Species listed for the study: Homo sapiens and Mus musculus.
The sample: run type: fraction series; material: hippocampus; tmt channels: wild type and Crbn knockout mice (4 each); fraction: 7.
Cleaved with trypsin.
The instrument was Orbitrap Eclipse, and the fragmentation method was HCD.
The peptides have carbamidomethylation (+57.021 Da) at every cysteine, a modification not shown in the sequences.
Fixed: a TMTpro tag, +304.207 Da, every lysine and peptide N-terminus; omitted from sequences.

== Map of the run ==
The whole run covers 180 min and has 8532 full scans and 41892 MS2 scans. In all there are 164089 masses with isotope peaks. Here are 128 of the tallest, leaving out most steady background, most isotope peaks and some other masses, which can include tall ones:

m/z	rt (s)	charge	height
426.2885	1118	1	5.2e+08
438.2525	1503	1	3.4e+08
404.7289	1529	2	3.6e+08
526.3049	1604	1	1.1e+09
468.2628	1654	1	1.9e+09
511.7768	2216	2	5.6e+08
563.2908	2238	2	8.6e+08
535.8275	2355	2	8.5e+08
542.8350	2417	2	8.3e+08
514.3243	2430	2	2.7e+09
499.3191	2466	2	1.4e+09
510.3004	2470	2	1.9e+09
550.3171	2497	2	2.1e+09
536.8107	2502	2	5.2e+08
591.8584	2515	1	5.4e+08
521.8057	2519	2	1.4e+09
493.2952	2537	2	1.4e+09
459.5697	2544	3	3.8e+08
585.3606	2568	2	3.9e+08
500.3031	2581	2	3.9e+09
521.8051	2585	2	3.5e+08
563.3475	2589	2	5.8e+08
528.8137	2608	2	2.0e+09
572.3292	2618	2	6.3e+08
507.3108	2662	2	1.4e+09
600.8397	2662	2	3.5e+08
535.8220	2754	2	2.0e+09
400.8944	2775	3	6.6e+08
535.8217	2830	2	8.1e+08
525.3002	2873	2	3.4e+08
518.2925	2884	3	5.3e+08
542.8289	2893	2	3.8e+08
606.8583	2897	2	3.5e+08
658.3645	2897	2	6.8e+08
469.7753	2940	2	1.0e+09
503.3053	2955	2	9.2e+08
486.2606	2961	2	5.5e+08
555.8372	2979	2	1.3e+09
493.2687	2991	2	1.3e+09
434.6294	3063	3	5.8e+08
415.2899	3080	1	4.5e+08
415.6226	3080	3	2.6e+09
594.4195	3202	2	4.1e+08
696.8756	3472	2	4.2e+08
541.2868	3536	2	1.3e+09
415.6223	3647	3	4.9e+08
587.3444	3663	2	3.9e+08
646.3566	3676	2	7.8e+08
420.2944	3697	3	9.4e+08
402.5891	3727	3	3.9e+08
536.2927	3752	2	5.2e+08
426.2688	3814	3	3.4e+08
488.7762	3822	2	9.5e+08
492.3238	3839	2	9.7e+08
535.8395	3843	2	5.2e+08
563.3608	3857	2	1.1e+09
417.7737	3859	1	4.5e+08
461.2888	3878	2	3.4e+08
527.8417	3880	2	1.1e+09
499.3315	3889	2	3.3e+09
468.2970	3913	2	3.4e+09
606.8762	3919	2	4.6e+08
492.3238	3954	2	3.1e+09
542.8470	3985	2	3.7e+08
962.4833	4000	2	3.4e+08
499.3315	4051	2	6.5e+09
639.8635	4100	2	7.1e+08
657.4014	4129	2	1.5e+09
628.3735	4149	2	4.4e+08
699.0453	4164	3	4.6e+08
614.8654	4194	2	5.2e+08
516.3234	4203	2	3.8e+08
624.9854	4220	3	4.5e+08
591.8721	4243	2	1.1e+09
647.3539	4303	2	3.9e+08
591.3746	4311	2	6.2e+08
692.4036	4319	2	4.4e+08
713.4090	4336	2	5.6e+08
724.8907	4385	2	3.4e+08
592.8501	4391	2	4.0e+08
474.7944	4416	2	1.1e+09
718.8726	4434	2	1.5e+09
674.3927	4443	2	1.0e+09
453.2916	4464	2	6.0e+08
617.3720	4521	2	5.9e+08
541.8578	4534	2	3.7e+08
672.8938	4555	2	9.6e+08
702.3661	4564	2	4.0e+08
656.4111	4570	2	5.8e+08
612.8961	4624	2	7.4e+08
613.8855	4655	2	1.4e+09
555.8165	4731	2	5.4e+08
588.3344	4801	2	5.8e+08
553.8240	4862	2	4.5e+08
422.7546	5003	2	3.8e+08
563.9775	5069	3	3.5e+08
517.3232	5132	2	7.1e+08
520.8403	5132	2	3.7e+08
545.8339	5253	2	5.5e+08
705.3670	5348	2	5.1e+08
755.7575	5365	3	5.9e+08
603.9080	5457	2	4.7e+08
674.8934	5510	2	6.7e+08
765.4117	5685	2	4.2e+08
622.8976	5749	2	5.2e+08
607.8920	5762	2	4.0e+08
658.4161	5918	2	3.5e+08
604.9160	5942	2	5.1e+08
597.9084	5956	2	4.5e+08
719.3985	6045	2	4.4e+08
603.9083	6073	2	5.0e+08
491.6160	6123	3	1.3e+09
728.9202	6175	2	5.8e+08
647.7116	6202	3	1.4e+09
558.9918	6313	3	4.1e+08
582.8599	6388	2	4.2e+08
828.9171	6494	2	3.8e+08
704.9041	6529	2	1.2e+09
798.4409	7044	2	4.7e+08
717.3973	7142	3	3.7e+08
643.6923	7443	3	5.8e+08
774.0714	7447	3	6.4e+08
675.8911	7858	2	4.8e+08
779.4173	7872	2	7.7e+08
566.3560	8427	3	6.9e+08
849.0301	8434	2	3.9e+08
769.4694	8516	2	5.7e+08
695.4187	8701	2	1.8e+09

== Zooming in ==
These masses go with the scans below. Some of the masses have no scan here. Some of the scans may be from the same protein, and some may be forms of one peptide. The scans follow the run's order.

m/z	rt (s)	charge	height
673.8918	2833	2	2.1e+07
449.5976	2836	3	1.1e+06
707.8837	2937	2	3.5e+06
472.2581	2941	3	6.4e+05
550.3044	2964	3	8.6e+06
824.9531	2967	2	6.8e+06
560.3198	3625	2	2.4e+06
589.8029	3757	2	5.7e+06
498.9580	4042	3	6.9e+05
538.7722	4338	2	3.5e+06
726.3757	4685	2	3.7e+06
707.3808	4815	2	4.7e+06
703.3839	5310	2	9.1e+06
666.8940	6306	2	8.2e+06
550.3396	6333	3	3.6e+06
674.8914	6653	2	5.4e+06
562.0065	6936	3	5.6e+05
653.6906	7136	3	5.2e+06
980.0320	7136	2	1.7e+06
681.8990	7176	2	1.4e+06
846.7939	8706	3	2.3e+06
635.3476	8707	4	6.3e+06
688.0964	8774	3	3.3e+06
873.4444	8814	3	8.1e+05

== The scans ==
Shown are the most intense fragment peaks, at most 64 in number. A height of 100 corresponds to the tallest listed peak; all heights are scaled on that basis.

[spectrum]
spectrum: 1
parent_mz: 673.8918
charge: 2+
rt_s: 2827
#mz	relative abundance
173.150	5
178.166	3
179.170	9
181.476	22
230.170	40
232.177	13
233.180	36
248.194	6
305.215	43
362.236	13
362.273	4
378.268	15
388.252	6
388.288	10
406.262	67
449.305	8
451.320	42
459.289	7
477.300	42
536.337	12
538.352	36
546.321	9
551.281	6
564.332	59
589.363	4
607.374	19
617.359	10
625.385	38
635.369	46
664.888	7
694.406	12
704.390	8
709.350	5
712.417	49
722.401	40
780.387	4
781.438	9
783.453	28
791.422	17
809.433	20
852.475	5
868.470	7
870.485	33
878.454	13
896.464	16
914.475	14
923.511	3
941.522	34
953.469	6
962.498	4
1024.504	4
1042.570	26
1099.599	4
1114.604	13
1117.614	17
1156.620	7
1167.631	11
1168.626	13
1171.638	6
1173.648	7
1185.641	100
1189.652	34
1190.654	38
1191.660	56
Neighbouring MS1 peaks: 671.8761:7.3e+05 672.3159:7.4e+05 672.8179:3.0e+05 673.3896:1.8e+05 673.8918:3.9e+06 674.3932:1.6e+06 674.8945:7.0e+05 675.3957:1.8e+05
Best match: TASASSSK
How sure: 99%
Runners-up: n/a
Interpreted peaks: 451.320 = y1; 538.352 = y2; 625.385 = y3; 712.417 = y4; 783.453 = y5; 870.485 = y6; 941.522 = y7; 406.262 = b1; 477.300 = b2; 564.332 = b3; 635.369 = b4; 722.401 = b5; 809.433 = b6; 896.464 = b7; 607.374 = y3-H2O; 694.406 = y4-H2O; 852.475 = y6-H2O; 923.511 = y7-H2O; 459.289 = b2-H2O; 546.321 = b3-H2O; 617.359 = b4-H2O; 704.390 = b5-H2O; 791.422 = b6-H2O; 878.454 = b7-H2O; 378.268 = a1; 449.305 = a2; 536.337 = a3; 781.438 = a6; 868.470 = a7; 664.888 = parent-H2O 2+; 305.215 = whole tag

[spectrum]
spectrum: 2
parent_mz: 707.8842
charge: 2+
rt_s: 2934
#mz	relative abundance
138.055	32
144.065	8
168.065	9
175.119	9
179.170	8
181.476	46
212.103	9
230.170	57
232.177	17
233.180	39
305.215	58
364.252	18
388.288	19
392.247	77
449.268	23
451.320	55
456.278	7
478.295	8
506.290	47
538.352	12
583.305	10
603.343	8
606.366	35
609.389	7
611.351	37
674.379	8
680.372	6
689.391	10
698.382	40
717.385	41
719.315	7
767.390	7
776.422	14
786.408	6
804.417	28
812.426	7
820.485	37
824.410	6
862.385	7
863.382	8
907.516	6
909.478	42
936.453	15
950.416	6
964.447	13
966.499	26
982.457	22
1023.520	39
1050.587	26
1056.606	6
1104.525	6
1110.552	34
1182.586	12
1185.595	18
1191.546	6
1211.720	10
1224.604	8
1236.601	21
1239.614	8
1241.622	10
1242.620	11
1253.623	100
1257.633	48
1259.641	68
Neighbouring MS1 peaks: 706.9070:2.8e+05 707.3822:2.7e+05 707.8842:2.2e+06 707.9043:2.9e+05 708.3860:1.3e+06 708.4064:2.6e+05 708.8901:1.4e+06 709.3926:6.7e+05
Best match: SGGPNSCK
How sure: 99%
Runners-up: n/a
Interpreted peaks: 451.320 = y1; 611.351 = y2; 698.382 = y3; 812.426 = y4; 909.478 = y5; 966.499 = y6; 1023.520 = y7; 392.247 = b1; 449.268 = b2; 506.290 = b3; 603.343 = b4; 717.385 = b5; 804.417 = b6; 964.447 = b7; 680.372 = y3-H2O; 786.408 = b6-H2O; 364.252 = a1; 478.295 = a3; 689.391 = a5; 776.422 = a6; 936.453 = a7; 212.103 = internal-GGP; 305.215 = whole tag

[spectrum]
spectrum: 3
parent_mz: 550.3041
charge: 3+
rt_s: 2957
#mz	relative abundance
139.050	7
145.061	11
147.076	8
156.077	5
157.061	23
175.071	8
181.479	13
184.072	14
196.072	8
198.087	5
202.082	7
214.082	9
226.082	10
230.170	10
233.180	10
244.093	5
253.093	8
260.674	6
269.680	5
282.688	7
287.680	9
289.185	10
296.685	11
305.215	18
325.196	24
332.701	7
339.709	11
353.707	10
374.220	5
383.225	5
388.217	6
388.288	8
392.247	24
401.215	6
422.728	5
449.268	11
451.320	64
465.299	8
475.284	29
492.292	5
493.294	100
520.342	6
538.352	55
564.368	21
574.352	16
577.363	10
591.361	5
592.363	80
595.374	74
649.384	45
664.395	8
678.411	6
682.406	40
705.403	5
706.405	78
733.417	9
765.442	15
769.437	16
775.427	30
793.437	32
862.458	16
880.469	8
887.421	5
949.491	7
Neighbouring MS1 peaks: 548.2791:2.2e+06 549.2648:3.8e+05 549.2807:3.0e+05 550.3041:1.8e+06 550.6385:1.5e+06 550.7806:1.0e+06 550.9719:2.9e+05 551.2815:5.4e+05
Best match: STVGGSSSSGSK
How sure: 99%
Runners-up: n/a
Interpreted peaks: 451.320 = y1; 538.352 = y2; 269.680 = y2 2+; 595.374 = y3; 682.406 = y4; 769.437 = y5; 392.247 = b1; 493.294 = b2; 592.363 = b3; 649.384 = b4; 706.405 = b5; 793.437 = b6; 880.469 = b7; 520.342 = y2-H2O; 260.674 = y2-H2O 2+; 577.363 = y3-H2O; 289.185 = y3-H2O 2+; 664.395 = y4-H2O; 332.701 = y4-H2O 2+; 475.284 = b2-H2O; 574.352 = b3-H2O; 775.427 = b6-H2O; 862.458 = b7-H2O; 949.491 = b8-H2O; 465.299 = a2; 564.368 = a3; 678.411 = a5; 765.442 = a6; 145.061 = internal-GS; 147.076 = internal-SS-CO; 157.061 = internal-SS-H2O; 175.071 = internal-SS; 184.072 = internal-GGS-H2O; 202.082 = internal-GGS; 305.215 = whole tag

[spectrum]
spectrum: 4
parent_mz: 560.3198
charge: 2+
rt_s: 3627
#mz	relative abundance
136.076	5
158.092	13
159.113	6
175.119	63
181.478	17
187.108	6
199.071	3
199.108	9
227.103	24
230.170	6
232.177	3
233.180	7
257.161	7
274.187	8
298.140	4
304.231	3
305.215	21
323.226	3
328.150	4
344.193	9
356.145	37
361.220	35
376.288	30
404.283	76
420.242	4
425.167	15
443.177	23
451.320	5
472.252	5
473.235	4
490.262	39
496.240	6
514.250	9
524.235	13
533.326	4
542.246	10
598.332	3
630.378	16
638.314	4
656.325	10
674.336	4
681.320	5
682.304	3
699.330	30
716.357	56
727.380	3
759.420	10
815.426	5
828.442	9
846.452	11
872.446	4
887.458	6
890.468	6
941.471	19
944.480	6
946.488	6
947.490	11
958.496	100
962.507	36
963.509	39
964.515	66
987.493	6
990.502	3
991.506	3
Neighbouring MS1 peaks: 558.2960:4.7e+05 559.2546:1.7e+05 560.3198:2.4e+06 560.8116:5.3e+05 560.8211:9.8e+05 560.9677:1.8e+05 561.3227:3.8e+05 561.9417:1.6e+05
Best match: VPEESVR
How sure: 98%
Runners-up: n/a
Interpreted peaks: 175.119 = y1; 274.187 = y2; 361.220 = y3; 490.262 = y4; 716.357 = y6; 404.283 = b1; 630.378 = b3; 759.420 = b4; 846.452 = b5; 158.092 = y1-NH3; 257.161 = y2-NH3; 344.193 = y3-NH3; 472.252 = y4-H2O; 473.235 = y4-NH3; 699.330 = y6-NH3; 828.442 = b5-H2O; 376.288 = a1; 159.113 = internal-SV-CO; 187.108 = internal-SV; 199.108 = internal-PE-CO; 227.103 = internal-PE; 356.145 = internal-PEE; 443.177 = internal-PEES; 542.246 = internal-PEESV; 305.215 = whole tag

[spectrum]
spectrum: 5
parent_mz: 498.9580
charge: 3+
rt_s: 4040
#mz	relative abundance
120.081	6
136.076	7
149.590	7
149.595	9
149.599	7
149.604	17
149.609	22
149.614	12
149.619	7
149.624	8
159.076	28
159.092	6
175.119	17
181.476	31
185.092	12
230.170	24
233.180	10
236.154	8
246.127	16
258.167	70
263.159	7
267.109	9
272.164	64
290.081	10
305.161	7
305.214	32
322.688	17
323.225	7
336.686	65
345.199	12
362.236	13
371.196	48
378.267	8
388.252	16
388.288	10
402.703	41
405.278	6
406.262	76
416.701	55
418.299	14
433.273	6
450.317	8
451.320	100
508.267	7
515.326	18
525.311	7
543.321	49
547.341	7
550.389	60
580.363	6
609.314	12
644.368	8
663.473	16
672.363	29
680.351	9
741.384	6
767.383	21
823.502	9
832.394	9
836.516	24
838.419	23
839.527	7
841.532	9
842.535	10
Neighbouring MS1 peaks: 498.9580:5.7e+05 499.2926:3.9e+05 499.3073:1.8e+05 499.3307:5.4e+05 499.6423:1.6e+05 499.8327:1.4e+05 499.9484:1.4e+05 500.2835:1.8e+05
Best match: THECLVK
How sure: 99%
Runners-up: n/a
Interpreted peaks: 451.320 = y1; 550.389 = y2; 663.473 = y3; 823.502 = y4; 406.262 = b1; 543.321 = b2; 272.164 = b2 2+; 672.363 = b3; 336.686 = b3 2+; 832.394 = b4; 416.701 = b4 2+; 525.311 = b2-H2O; 263.159 = b2-H2O 2+; 378.267 = a1; 515.326 = a2; 644.368 = a3; 267.109 = internal-HE; 290.081 = internal-EC; 305.214 = whole tag

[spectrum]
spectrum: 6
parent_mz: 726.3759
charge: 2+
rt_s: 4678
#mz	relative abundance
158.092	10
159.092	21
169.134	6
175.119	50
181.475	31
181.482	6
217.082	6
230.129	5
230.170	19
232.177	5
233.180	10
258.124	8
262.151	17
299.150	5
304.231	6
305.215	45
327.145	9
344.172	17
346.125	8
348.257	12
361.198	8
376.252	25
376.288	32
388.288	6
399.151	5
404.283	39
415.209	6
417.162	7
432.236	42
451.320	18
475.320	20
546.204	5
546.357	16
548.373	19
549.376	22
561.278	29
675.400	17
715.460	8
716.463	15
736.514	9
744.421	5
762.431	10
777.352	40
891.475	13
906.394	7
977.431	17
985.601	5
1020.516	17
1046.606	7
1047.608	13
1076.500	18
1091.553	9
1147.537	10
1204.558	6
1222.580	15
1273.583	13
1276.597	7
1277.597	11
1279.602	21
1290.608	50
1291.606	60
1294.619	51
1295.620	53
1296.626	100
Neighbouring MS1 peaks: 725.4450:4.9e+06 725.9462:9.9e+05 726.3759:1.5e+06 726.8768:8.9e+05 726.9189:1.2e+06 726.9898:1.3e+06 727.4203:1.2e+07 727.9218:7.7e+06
Best match: AVAESEEAWR
How sure: 99%
Runners-up: n/a
Interpreted peaks: 175.119 = y1; 361.198 = y2; 432.236 = y3; 561.278 = y4; 777.352 = y6; 906.394 = y7; 977.431 = y8; 1076.500 = y9; 376.252 = b1; 475.320 = b2; 546.357 = b3; 675.400 = b4; 762.431 = b5; 891.475 = b6; 1020.516 = b7; 1091.553 = b8; 158.092 = y1-NH3; 344.172 = y2-NH3; 415.209 = y3-NH3; 744.421 = b5-H2O; 348.257 = a1; 346.125 = internal-ESE; 417.162 = internal-AESE; 159.092 = immonium W; 305.215 = whole tag

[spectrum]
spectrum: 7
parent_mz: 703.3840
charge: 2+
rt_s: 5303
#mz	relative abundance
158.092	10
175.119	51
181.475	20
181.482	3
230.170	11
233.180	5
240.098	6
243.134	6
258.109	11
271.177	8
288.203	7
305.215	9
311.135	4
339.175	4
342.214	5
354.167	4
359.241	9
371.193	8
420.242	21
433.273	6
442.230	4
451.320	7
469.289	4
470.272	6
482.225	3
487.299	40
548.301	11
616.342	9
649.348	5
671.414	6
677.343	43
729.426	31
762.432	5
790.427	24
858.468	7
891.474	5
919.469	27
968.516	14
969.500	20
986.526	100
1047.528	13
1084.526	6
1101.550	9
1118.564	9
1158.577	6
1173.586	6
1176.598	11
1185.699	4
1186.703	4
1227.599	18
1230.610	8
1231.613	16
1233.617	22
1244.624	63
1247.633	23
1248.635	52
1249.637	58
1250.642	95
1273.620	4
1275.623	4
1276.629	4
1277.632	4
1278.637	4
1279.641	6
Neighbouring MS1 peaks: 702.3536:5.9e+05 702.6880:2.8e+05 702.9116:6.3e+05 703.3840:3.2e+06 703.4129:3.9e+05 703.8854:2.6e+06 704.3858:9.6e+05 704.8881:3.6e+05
Best match: DQELEQALR
How sure: 99%
Runners-up: n/a
Interpreted peaks: 175.119 = y1; 288.203 = y2; 359.241 = y3; 487.299 = y4; 616.342 = y5; 729.426 = y6; 858.468 = y7; 986.526 = y8; 420.242 = b1; 548.301 = b2; 677.343 = b3; 790.427 = b4; 919.469 = b5; 1047.528 = b6; 1118.564 = b7; 158.092 = y1-NH3; 271.177 = y2-NH3; 342.214 = y3-NH3; 469.289 = y4-H2O; 470.272 = y4-NH3; 968.516 = y8-H2O; 969.500 = y8-NH3; 649.348 = a3; 762.432 = a4; 891.474 = a5; 240.098 = internal-QE-H2O; 243.134 = internal-EL; 258.109 = internal-QE; 371.193 = internal-QEL; 442.230 = internal-LEQA; 305.215 = whole tag

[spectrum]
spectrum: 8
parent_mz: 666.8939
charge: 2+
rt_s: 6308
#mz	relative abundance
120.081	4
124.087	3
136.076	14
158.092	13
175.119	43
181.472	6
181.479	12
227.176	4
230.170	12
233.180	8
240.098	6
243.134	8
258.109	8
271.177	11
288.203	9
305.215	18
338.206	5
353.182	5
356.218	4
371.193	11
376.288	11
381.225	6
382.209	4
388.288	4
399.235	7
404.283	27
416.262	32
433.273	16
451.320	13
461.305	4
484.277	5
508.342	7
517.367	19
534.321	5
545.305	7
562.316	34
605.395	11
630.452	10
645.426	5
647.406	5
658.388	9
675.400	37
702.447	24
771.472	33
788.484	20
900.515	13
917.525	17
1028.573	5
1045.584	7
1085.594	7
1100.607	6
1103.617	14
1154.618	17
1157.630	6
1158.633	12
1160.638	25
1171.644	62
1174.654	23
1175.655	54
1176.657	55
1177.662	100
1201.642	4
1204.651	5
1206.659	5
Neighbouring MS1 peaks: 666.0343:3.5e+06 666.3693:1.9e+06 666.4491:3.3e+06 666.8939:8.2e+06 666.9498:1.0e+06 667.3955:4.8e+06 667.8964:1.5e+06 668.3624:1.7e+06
Best match: QELLEQLR
How sure: 99%
Runners-up: n/a
Interpreted peaks: 175.119 = y1; 288.203 = y2; 416.262 = y3; 545.305 = y4; 658.388 = y5; 771.472 = y6; 900.515 = y7; 433.273 = b1; 562.316 = b2; 675.400 = b3; 788.484 = b4; 917.525 = b5; 1045.584 = b6; 158.092 = y1-NH3; 271.177 = y2-NH3; 399.235 = y3-NH3; 534.321 = a2; 647.406 = a3; 338.206 = internal-ELL-H2O; 353.182 = internal-LEQ-H2O; 356.218 = internal-ELL; 371.193 = internal-LEQ; 484.277 = internal-LLEQ; 305.215 = whole tag

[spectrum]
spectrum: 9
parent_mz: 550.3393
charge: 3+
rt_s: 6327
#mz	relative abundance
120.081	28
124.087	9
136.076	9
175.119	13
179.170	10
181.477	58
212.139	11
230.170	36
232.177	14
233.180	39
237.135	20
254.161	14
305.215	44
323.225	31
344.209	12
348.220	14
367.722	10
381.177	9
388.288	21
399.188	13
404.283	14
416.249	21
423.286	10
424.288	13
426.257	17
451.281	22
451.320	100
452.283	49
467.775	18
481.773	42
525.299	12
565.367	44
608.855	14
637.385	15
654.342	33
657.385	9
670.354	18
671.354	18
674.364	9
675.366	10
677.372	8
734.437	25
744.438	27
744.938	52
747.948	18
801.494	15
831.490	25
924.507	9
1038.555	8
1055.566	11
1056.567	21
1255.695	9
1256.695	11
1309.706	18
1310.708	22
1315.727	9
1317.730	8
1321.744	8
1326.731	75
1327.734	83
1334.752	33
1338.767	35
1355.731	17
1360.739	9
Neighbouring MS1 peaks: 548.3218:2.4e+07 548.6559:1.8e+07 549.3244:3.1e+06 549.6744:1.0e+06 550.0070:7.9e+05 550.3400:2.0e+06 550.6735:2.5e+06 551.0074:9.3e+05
Best match: FLPRPPGEK
How sure: 99%
Runners-up: n/a
Interpreted peaks: 451.320 = y1; 637.385 = y3; 734.437 = y4; 367.722 = y4 2+; 831.490 = y5; 416.249 = y5 2+; 452.283 = b1; 565.367 = b2; 801.494 = b4-NH3; 424.288 = a1; 381.177 = internal-PPGE; 120.081 = immonium F; 305.215 = whole tag

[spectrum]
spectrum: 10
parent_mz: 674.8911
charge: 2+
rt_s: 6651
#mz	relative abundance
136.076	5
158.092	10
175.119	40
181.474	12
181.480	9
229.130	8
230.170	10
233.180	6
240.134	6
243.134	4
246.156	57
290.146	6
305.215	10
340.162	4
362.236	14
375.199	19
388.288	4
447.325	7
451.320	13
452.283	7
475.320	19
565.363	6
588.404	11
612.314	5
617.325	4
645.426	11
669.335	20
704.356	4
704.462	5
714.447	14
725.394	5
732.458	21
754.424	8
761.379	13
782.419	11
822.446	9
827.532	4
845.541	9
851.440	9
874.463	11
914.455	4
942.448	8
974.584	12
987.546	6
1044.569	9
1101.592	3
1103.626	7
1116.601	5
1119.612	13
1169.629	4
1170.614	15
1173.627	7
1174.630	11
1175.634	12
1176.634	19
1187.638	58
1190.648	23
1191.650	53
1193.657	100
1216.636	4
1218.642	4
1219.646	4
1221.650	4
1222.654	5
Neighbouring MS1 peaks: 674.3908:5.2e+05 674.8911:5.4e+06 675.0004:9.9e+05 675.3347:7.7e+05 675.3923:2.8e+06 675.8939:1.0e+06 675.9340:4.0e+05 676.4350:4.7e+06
Best match: GLLGSLEEAR
How sure: 99%
Runners-up: n/a
Interpreted peaks: 175.119 = y1; 246.156 = y2; 375.199 = y3; 617.325 = y5; 704.356 = y6; 761.379 = y7; 874.463 = y8; 987.546 = y9; 362.236 = b1; 475.320 = b2; 588.404 = b3; 645.426 = b4; 732.458 = b5; 845.541 = b6; 974.584 = b7; 1103.626 = b8; 158.092 = y1-NH3; 229.130 = y2-NH3; 714.447 = b5-H2O; 827.532 = b6-H2O; 447.325 = a2; 704.462 = a5; 305.215 = whole tag
Likely co-fragmented peptide: FCGLCVCPCNK (3+), giving 451.320 = y1; 565.363 = y2; 612.314 = b2; 669.335 = b3; 725.394 = y3; 782.419 = b4; 822.446 = y4; 942.448 = b5

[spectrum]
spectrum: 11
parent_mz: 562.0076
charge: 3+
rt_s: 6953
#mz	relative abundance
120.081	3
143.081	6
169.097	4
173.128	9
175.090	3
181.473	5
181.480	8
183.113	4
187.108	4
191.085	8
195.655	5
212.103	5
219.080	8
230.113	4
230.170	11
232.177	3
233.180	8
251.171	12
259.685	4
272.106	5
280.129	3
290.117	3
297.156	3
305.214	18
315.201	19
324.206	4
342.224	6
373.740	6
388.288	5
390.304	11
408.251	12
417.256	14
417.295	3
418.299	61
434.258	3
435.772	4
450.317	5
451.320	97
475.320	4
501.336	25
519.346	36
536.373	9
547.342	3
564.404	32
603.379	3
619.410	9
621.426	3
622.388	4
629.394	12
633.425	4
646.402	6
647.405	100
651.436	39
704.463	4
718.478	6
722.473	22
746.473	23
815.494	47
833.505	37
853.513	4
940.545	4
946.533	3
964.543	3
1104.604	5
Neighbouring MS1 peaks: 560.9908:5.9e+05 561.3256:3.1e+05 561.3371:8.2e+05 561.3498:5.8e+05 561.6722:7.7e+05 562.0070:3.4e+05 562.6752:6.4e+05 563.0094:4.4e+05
Best match: none found
Some peaks fit a peptide that may have been co-isolated: ITQVSMASLK (3+), giving 451.320 = y1; 519.346 = b2; 564.404 = y2; 647.405 = b3; 651.436 = y3; 722.473 = y4; 746.473 = b4; 833.505 = b5; 853.513 = y5; 940.545 = y6; 964.543 = b6

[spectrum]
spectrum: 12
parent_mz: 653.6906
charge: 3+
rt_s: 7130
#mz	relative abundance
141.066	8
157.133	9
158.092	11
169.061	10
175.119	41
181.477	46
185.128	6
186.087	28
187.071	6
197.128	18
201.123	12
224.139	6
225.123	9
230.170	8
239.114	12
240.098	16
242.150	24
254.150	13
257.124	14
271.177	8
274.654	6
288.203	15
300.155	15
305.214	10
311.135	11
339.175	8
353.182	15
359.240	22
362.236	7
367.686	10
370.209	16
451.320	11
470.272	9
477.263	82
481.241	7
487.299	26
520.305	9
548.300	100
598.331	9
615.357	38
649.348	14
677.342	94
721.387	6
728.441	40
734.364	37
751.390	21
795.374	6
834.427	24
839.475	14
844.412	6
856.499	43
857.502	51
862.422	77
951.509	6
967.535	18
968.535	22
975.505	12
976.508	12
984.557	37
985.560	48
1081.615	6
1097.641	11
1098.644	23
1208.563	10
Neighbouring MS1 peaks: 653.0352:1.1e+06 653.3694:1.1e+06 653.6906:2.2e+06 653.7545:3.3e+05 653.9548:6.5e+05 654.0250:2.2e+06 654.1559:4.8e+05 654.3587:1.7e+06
Best match: GDAEGQLQQLQQALR
How sure: 99%
Runners-up: n/a
Interpreted peaks: 175.119 = y1; 288.203 = y2; 359.240 = y3; 487.299 = y4; 615.357 = y5; 728.441 = y6; 856.499 = y7; 984.557 = y8; 1097.641 = y9; 362.236 = b1; 477.263 = b2; 548.300 = b3; 677.342 = b4; 734.364 = b5; 862.422 = b6; 975.505 = b7; 158.092 = y1-NH3; 271.177 = y2-NH3; 470.272 = y4-NH3; 598.331 = y5-NH3; 839.475 = y7-NH3; 967.535 = y8-NH3; 844.412 = b6-H2O; 520.305 = a3; 649.348 = a4; 834.427 = a6; 157.133 = internal-AL-CO; 185.128 = internal-AL; 186.087 = internal-GQ; 187.071 = internal-DA; 242.150 = internal-QL; 257.124 = internal-QQ; 370.209 = internal-QLQ; 305.214 = whole tag; 968.535 = y8-NH3 M+1; 976.508 = b7 M+1

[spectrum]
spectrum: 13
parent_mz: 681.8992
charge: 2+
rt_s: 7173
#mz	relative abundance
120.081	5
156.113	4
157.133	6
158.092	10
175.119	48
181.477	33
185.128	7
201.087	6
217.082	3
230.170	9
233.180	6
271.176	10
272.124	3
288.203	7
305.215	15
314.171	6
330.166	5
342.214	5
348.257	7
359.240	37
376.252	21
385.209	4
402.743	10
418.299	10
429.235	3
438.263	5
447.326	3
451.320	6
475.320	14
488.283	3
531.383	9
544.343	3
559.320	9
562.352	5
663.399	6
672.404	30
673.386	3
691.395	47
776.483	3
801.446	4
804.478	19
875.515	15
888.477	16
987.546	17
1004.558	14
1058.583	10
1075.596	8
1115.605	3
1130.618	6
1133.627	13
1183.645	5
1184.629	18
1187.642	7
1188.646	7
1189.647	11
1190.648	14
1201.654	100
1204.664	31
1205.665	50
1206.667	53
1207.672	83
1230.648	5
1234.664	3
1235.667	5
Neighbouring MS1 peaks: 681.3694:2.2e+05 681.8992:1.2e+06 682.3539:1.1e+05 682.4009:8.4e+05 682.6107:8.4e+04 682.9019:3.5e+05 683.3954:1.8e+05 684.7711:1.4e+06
Best match: AVSELAEALR
How sure: 99%
Runners-up: n/a
Interpreted peaks: 175.119 = y1; 288.203 = y2; 359.240 = y3; 488.283 = y4; 559.320 = y5; 672.404 = y6; 801.446 = y7; 888.477 = y8; 987.546 = y9; 376.252 = b1; 475.320 = b2; 562.352 = b3; 691.395 = b4; 804.478 = b5; 875.515 = b6; 1004.558 = b7; 1075.596 = b8; 158.092 = y1-NH3; 271.176 = y2-NH3; 342.214 = y3-NH3; 544.343 = b3-H2O; 348.257 = a1; 447.326 = a2; 663.399 = a4; 776.483 = a5; 673.386 = parent-NH3 2+; 272.124 = internal-AEA; 314.171 = internal-ELA; 330.166 = internal-SEL; 385.209 = internal-LAEA; 429.235 = internal-VSEL; 305.215 = whole tag

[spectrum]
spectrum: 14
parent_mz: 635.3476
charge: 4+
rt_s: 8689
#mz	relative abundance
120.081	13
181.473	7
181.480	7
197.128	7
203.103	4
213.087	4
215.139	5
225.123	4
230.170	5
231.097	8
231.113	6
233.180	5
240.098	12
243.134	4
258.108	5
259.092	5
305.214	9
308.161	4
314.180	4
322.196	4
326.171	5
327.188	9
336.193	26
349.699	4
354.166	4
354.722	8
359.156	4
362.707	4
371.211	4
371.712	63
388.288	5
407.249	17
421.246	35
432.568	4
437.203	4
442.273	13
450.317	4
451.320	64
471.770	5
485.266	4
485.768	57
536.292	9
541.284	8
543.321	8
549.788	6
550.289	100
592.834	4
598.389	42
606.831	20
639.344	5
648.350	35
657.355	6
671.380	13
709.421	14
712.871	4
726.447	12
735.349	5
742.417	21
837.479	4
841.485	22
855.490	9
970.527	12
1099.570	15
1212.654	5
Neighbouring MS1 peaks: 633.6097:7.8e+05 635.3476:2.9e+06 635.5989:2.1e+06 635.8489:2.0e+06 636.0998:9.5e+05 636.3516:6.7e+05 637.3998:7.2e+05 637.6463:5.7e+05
Best match: HTQAVEELTEQLEQFK
How sure: 99%
Runners-up: n/a
Interpreted peaks: 451.320 = y1; 598.389 = y2; 726.447 = y3; 855.490 = y4; 442.273 = b1; 543.321 = b2; 671.380 = b3; 336.193 = b3 2+; 742.417 = b4; 371.712 = b4 2+; 841.485 = b5; 421.246 = b5 2+; 970.527 = b6; 485.768 = b6 2+; 1099.570 = b7; 550.289 = b7 2+; 1212.654 = b8; 606.831 = b8 2+; 657.355 = b9 2+; 709.421 = y3-NH3; 837.479 = y4-H2O; 327.188 = b3-H2O 2+; 362.707 = b4-H2O 2+; 541.284 = b7-H2O 2+; 648.350 = b9-H2O 2+; 712.871 = b10-H2O 2+; 197.128 = internal-LT-H2O; 203.103 = internal-TE-CO; 213.087 = internal-TE-H2O; 215.139 = internal-LT; 225.123 = internal-EL-H2O; 231.097 = internal-TE; 240.098 = internal-EQ-H2O; 243.134 = internal-EL; 258.108 = internal-EQ; 259.092 = internal-EE; 359.156 = internal-TEQ; 120.081 = immonium F; 305.214 = whole tag

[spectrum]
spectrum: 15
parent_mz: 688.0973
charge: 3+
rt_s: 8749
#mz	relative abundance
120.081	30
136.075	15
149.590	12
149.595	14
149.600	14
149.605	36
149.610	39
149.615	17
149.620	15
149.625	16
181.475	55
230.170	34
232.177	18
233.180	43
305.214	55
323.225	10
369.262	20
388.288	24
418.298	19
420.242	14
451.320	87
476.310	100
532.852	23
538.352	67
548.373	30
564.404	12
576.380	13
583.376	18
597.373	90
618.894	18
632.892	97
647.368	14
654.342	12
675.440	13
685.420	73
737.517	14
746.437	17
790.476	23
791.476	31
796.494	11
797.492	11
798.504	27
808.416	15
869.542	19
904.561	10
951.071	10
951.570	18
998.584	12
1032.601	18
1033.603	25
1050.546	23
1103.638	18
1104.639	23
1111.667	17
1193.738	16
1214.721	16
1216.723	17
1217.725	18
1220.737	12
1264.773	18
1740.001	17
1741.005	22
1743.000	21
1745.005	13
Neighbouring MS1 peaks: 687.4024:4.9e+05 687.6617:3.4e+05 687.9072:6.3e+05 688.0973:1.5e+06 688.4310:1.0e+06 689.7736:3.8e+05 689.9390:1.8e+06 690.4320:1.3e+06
Best match: KVDIEAIFSK
How sure: 99%
Runners-up: n/a
Interpreted peaks: 451.320 = y1; 538.352 = y2; 685.420 = y3; 798.504 = y4; 869.542 = y5; 998.584 = y6; 1111.667 = y7; 737.517 = b1; 369.262 = b1 2+; 476.310 = b3 2+; 532.852 = b4 2+; 1193.738 = b5; 597.373 = b5 2+; 1264.773 = b6; 632.892 = b6 2+; 120.081 = immonium F; 305.214 = whole tag

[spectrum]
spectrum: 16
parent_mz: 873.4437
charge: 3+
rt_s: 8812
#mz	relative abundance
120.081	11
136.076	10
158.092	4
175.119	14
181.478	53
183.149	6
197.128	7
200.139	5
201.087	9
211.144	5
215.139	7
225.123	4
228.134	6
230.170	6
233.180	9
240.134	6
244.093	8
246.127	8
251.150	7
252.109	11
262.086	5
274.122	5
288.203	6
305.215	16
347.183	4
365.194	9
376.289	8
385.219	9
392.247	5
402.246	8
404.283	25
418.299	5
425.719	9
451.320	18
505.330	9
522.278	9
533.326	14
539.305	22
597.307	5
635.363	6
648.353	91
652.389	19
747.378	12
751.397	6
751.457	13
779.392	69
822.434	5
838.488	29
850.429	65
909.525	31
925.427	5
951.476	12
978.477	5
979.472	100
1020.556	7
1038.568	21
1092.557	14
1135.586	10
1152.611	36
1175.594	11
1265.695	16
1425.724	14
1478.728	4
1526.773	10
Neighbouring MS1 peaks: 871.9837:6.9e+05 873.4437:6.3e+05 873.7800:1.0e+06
Best match: VEDMAELTCLNEASVLHNLR
How sure: 99%
Runners-up: n/a
Interpreted peaks: 175.119 = y1; 288.203 = y2; 402.246 = y3; 539.305 = y4; 652.389 = y5; 751.457 = y6; 838.488 = y7; 909.525 = y8; 1038.568 = y9; 1152.611 = y10; 1265.695 = y11; 1425.724 = y12; 1526.773 = y13; 404.283 = b1; 533.326 = b2; 648.353 = b3; 779.392 = b4; 850.429 = b5; 979.472 = b6; 1092.557 = b7; 158.092 = y1-NH3; 385.219 = y3-NH3; 522.278 = y4-NH3; 635.363 = y5-NH3; 1020.556 = y9-H2O; 1135.586 = y10-NH3; 1175.594 = b8-H2O; 376.289 = a1; 505.330 = a2; 751.397 = a4; 822.434 = a5; 951.476 = a6; 197.128 = internal-LT-H2O; 200.139 = internal-LN-CO; 201.087 = internal-AE; 215.139 = internal-LT; 228.134 = internal-LN; 244.093 = internal-NE; 246.127 = internal-CL-CO; 251.150 = internal-LH; 252.109 = internal-HN; 262.086 = internal-TC; 274.122 = internal-CL; 365.194 = internal-LHN; 305.215 = whole tag

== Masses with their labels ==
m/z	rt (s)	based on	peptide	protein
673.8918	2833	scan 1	TASASSSK	Hycc2
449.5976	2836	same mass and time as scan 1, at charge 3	TASASSSK	Hycc2
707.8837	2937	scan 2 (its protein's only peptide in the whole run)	SGGPNSCK	Irs2 (rests on one peptide)
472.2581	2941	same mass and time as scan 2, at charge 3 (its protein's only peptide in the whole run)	SGGPNSCK	Irs2 (rests on one peptide)
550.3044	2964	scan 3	STVGGSSSSGSK	Ralyl
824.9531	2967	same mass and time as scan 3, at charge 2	STVGGSSSSGSK	Ralyl
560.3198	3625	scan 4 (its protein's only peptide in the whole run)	VPEESVR	Hdac6 (rests on one peptide)
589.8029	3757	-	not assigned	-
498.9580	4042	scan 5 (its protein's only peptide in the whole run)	THECLVK	Plekha2 (rests on one peptide)
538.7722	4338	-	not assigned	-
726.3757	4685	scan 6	AVAESEEAWR	Crocc
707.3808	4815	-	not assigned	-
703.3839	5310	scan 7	DQELEQALR	Crocc
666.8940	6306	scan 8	QELLEQLR	Crocc
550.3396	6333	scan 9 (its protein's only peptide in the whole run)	FLPRPPGEK	Gar1 (rests on one peptide)
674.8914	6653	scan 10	GLLGSLEEAR	Crocc
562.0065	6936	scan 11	not assigned	-
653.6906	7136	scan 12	GDAEGQLQQLQQALR	Crocc
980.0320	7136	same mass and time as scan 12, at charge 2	GDAEGQLQQLQQALR	Crocc
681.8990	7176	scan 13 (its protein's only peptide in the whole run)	AVSELAEALR	Dlg5 (rests on one peptide)
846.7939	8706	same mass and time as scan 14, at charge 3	HTQAVEELTEQLEQFK	Myh11
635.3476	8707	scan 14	HTQAVEELTEQLEQFK	Myh11
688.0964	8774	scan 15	KVDIEAIFSK	Ralyl
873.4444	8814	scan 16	VEDMAELTCLNEASVLHNLR	Myh11

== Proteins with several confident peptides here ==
- Scans 3 and 15: 2 peptides of RNA-binding Raly-like protein (Ralyl, Q8BTF8). These scans cover residues 35-44 and 181-192 of its 293 residues.
- Scans 6, 7, 8, 10 and 12: 5 peptides of Rootletin (Crocc, Q8CJ40). These scans cover residues 788-795, 848-856, 1366-1375, 1552-1561 and 1799-1813 of its 2009 residues.
- Scans 14 and 16: 2 peptides of Myosin-11 (Myh11, O08638). These scans cover residues 87-106 and 1201-1216 of its 1972 residues.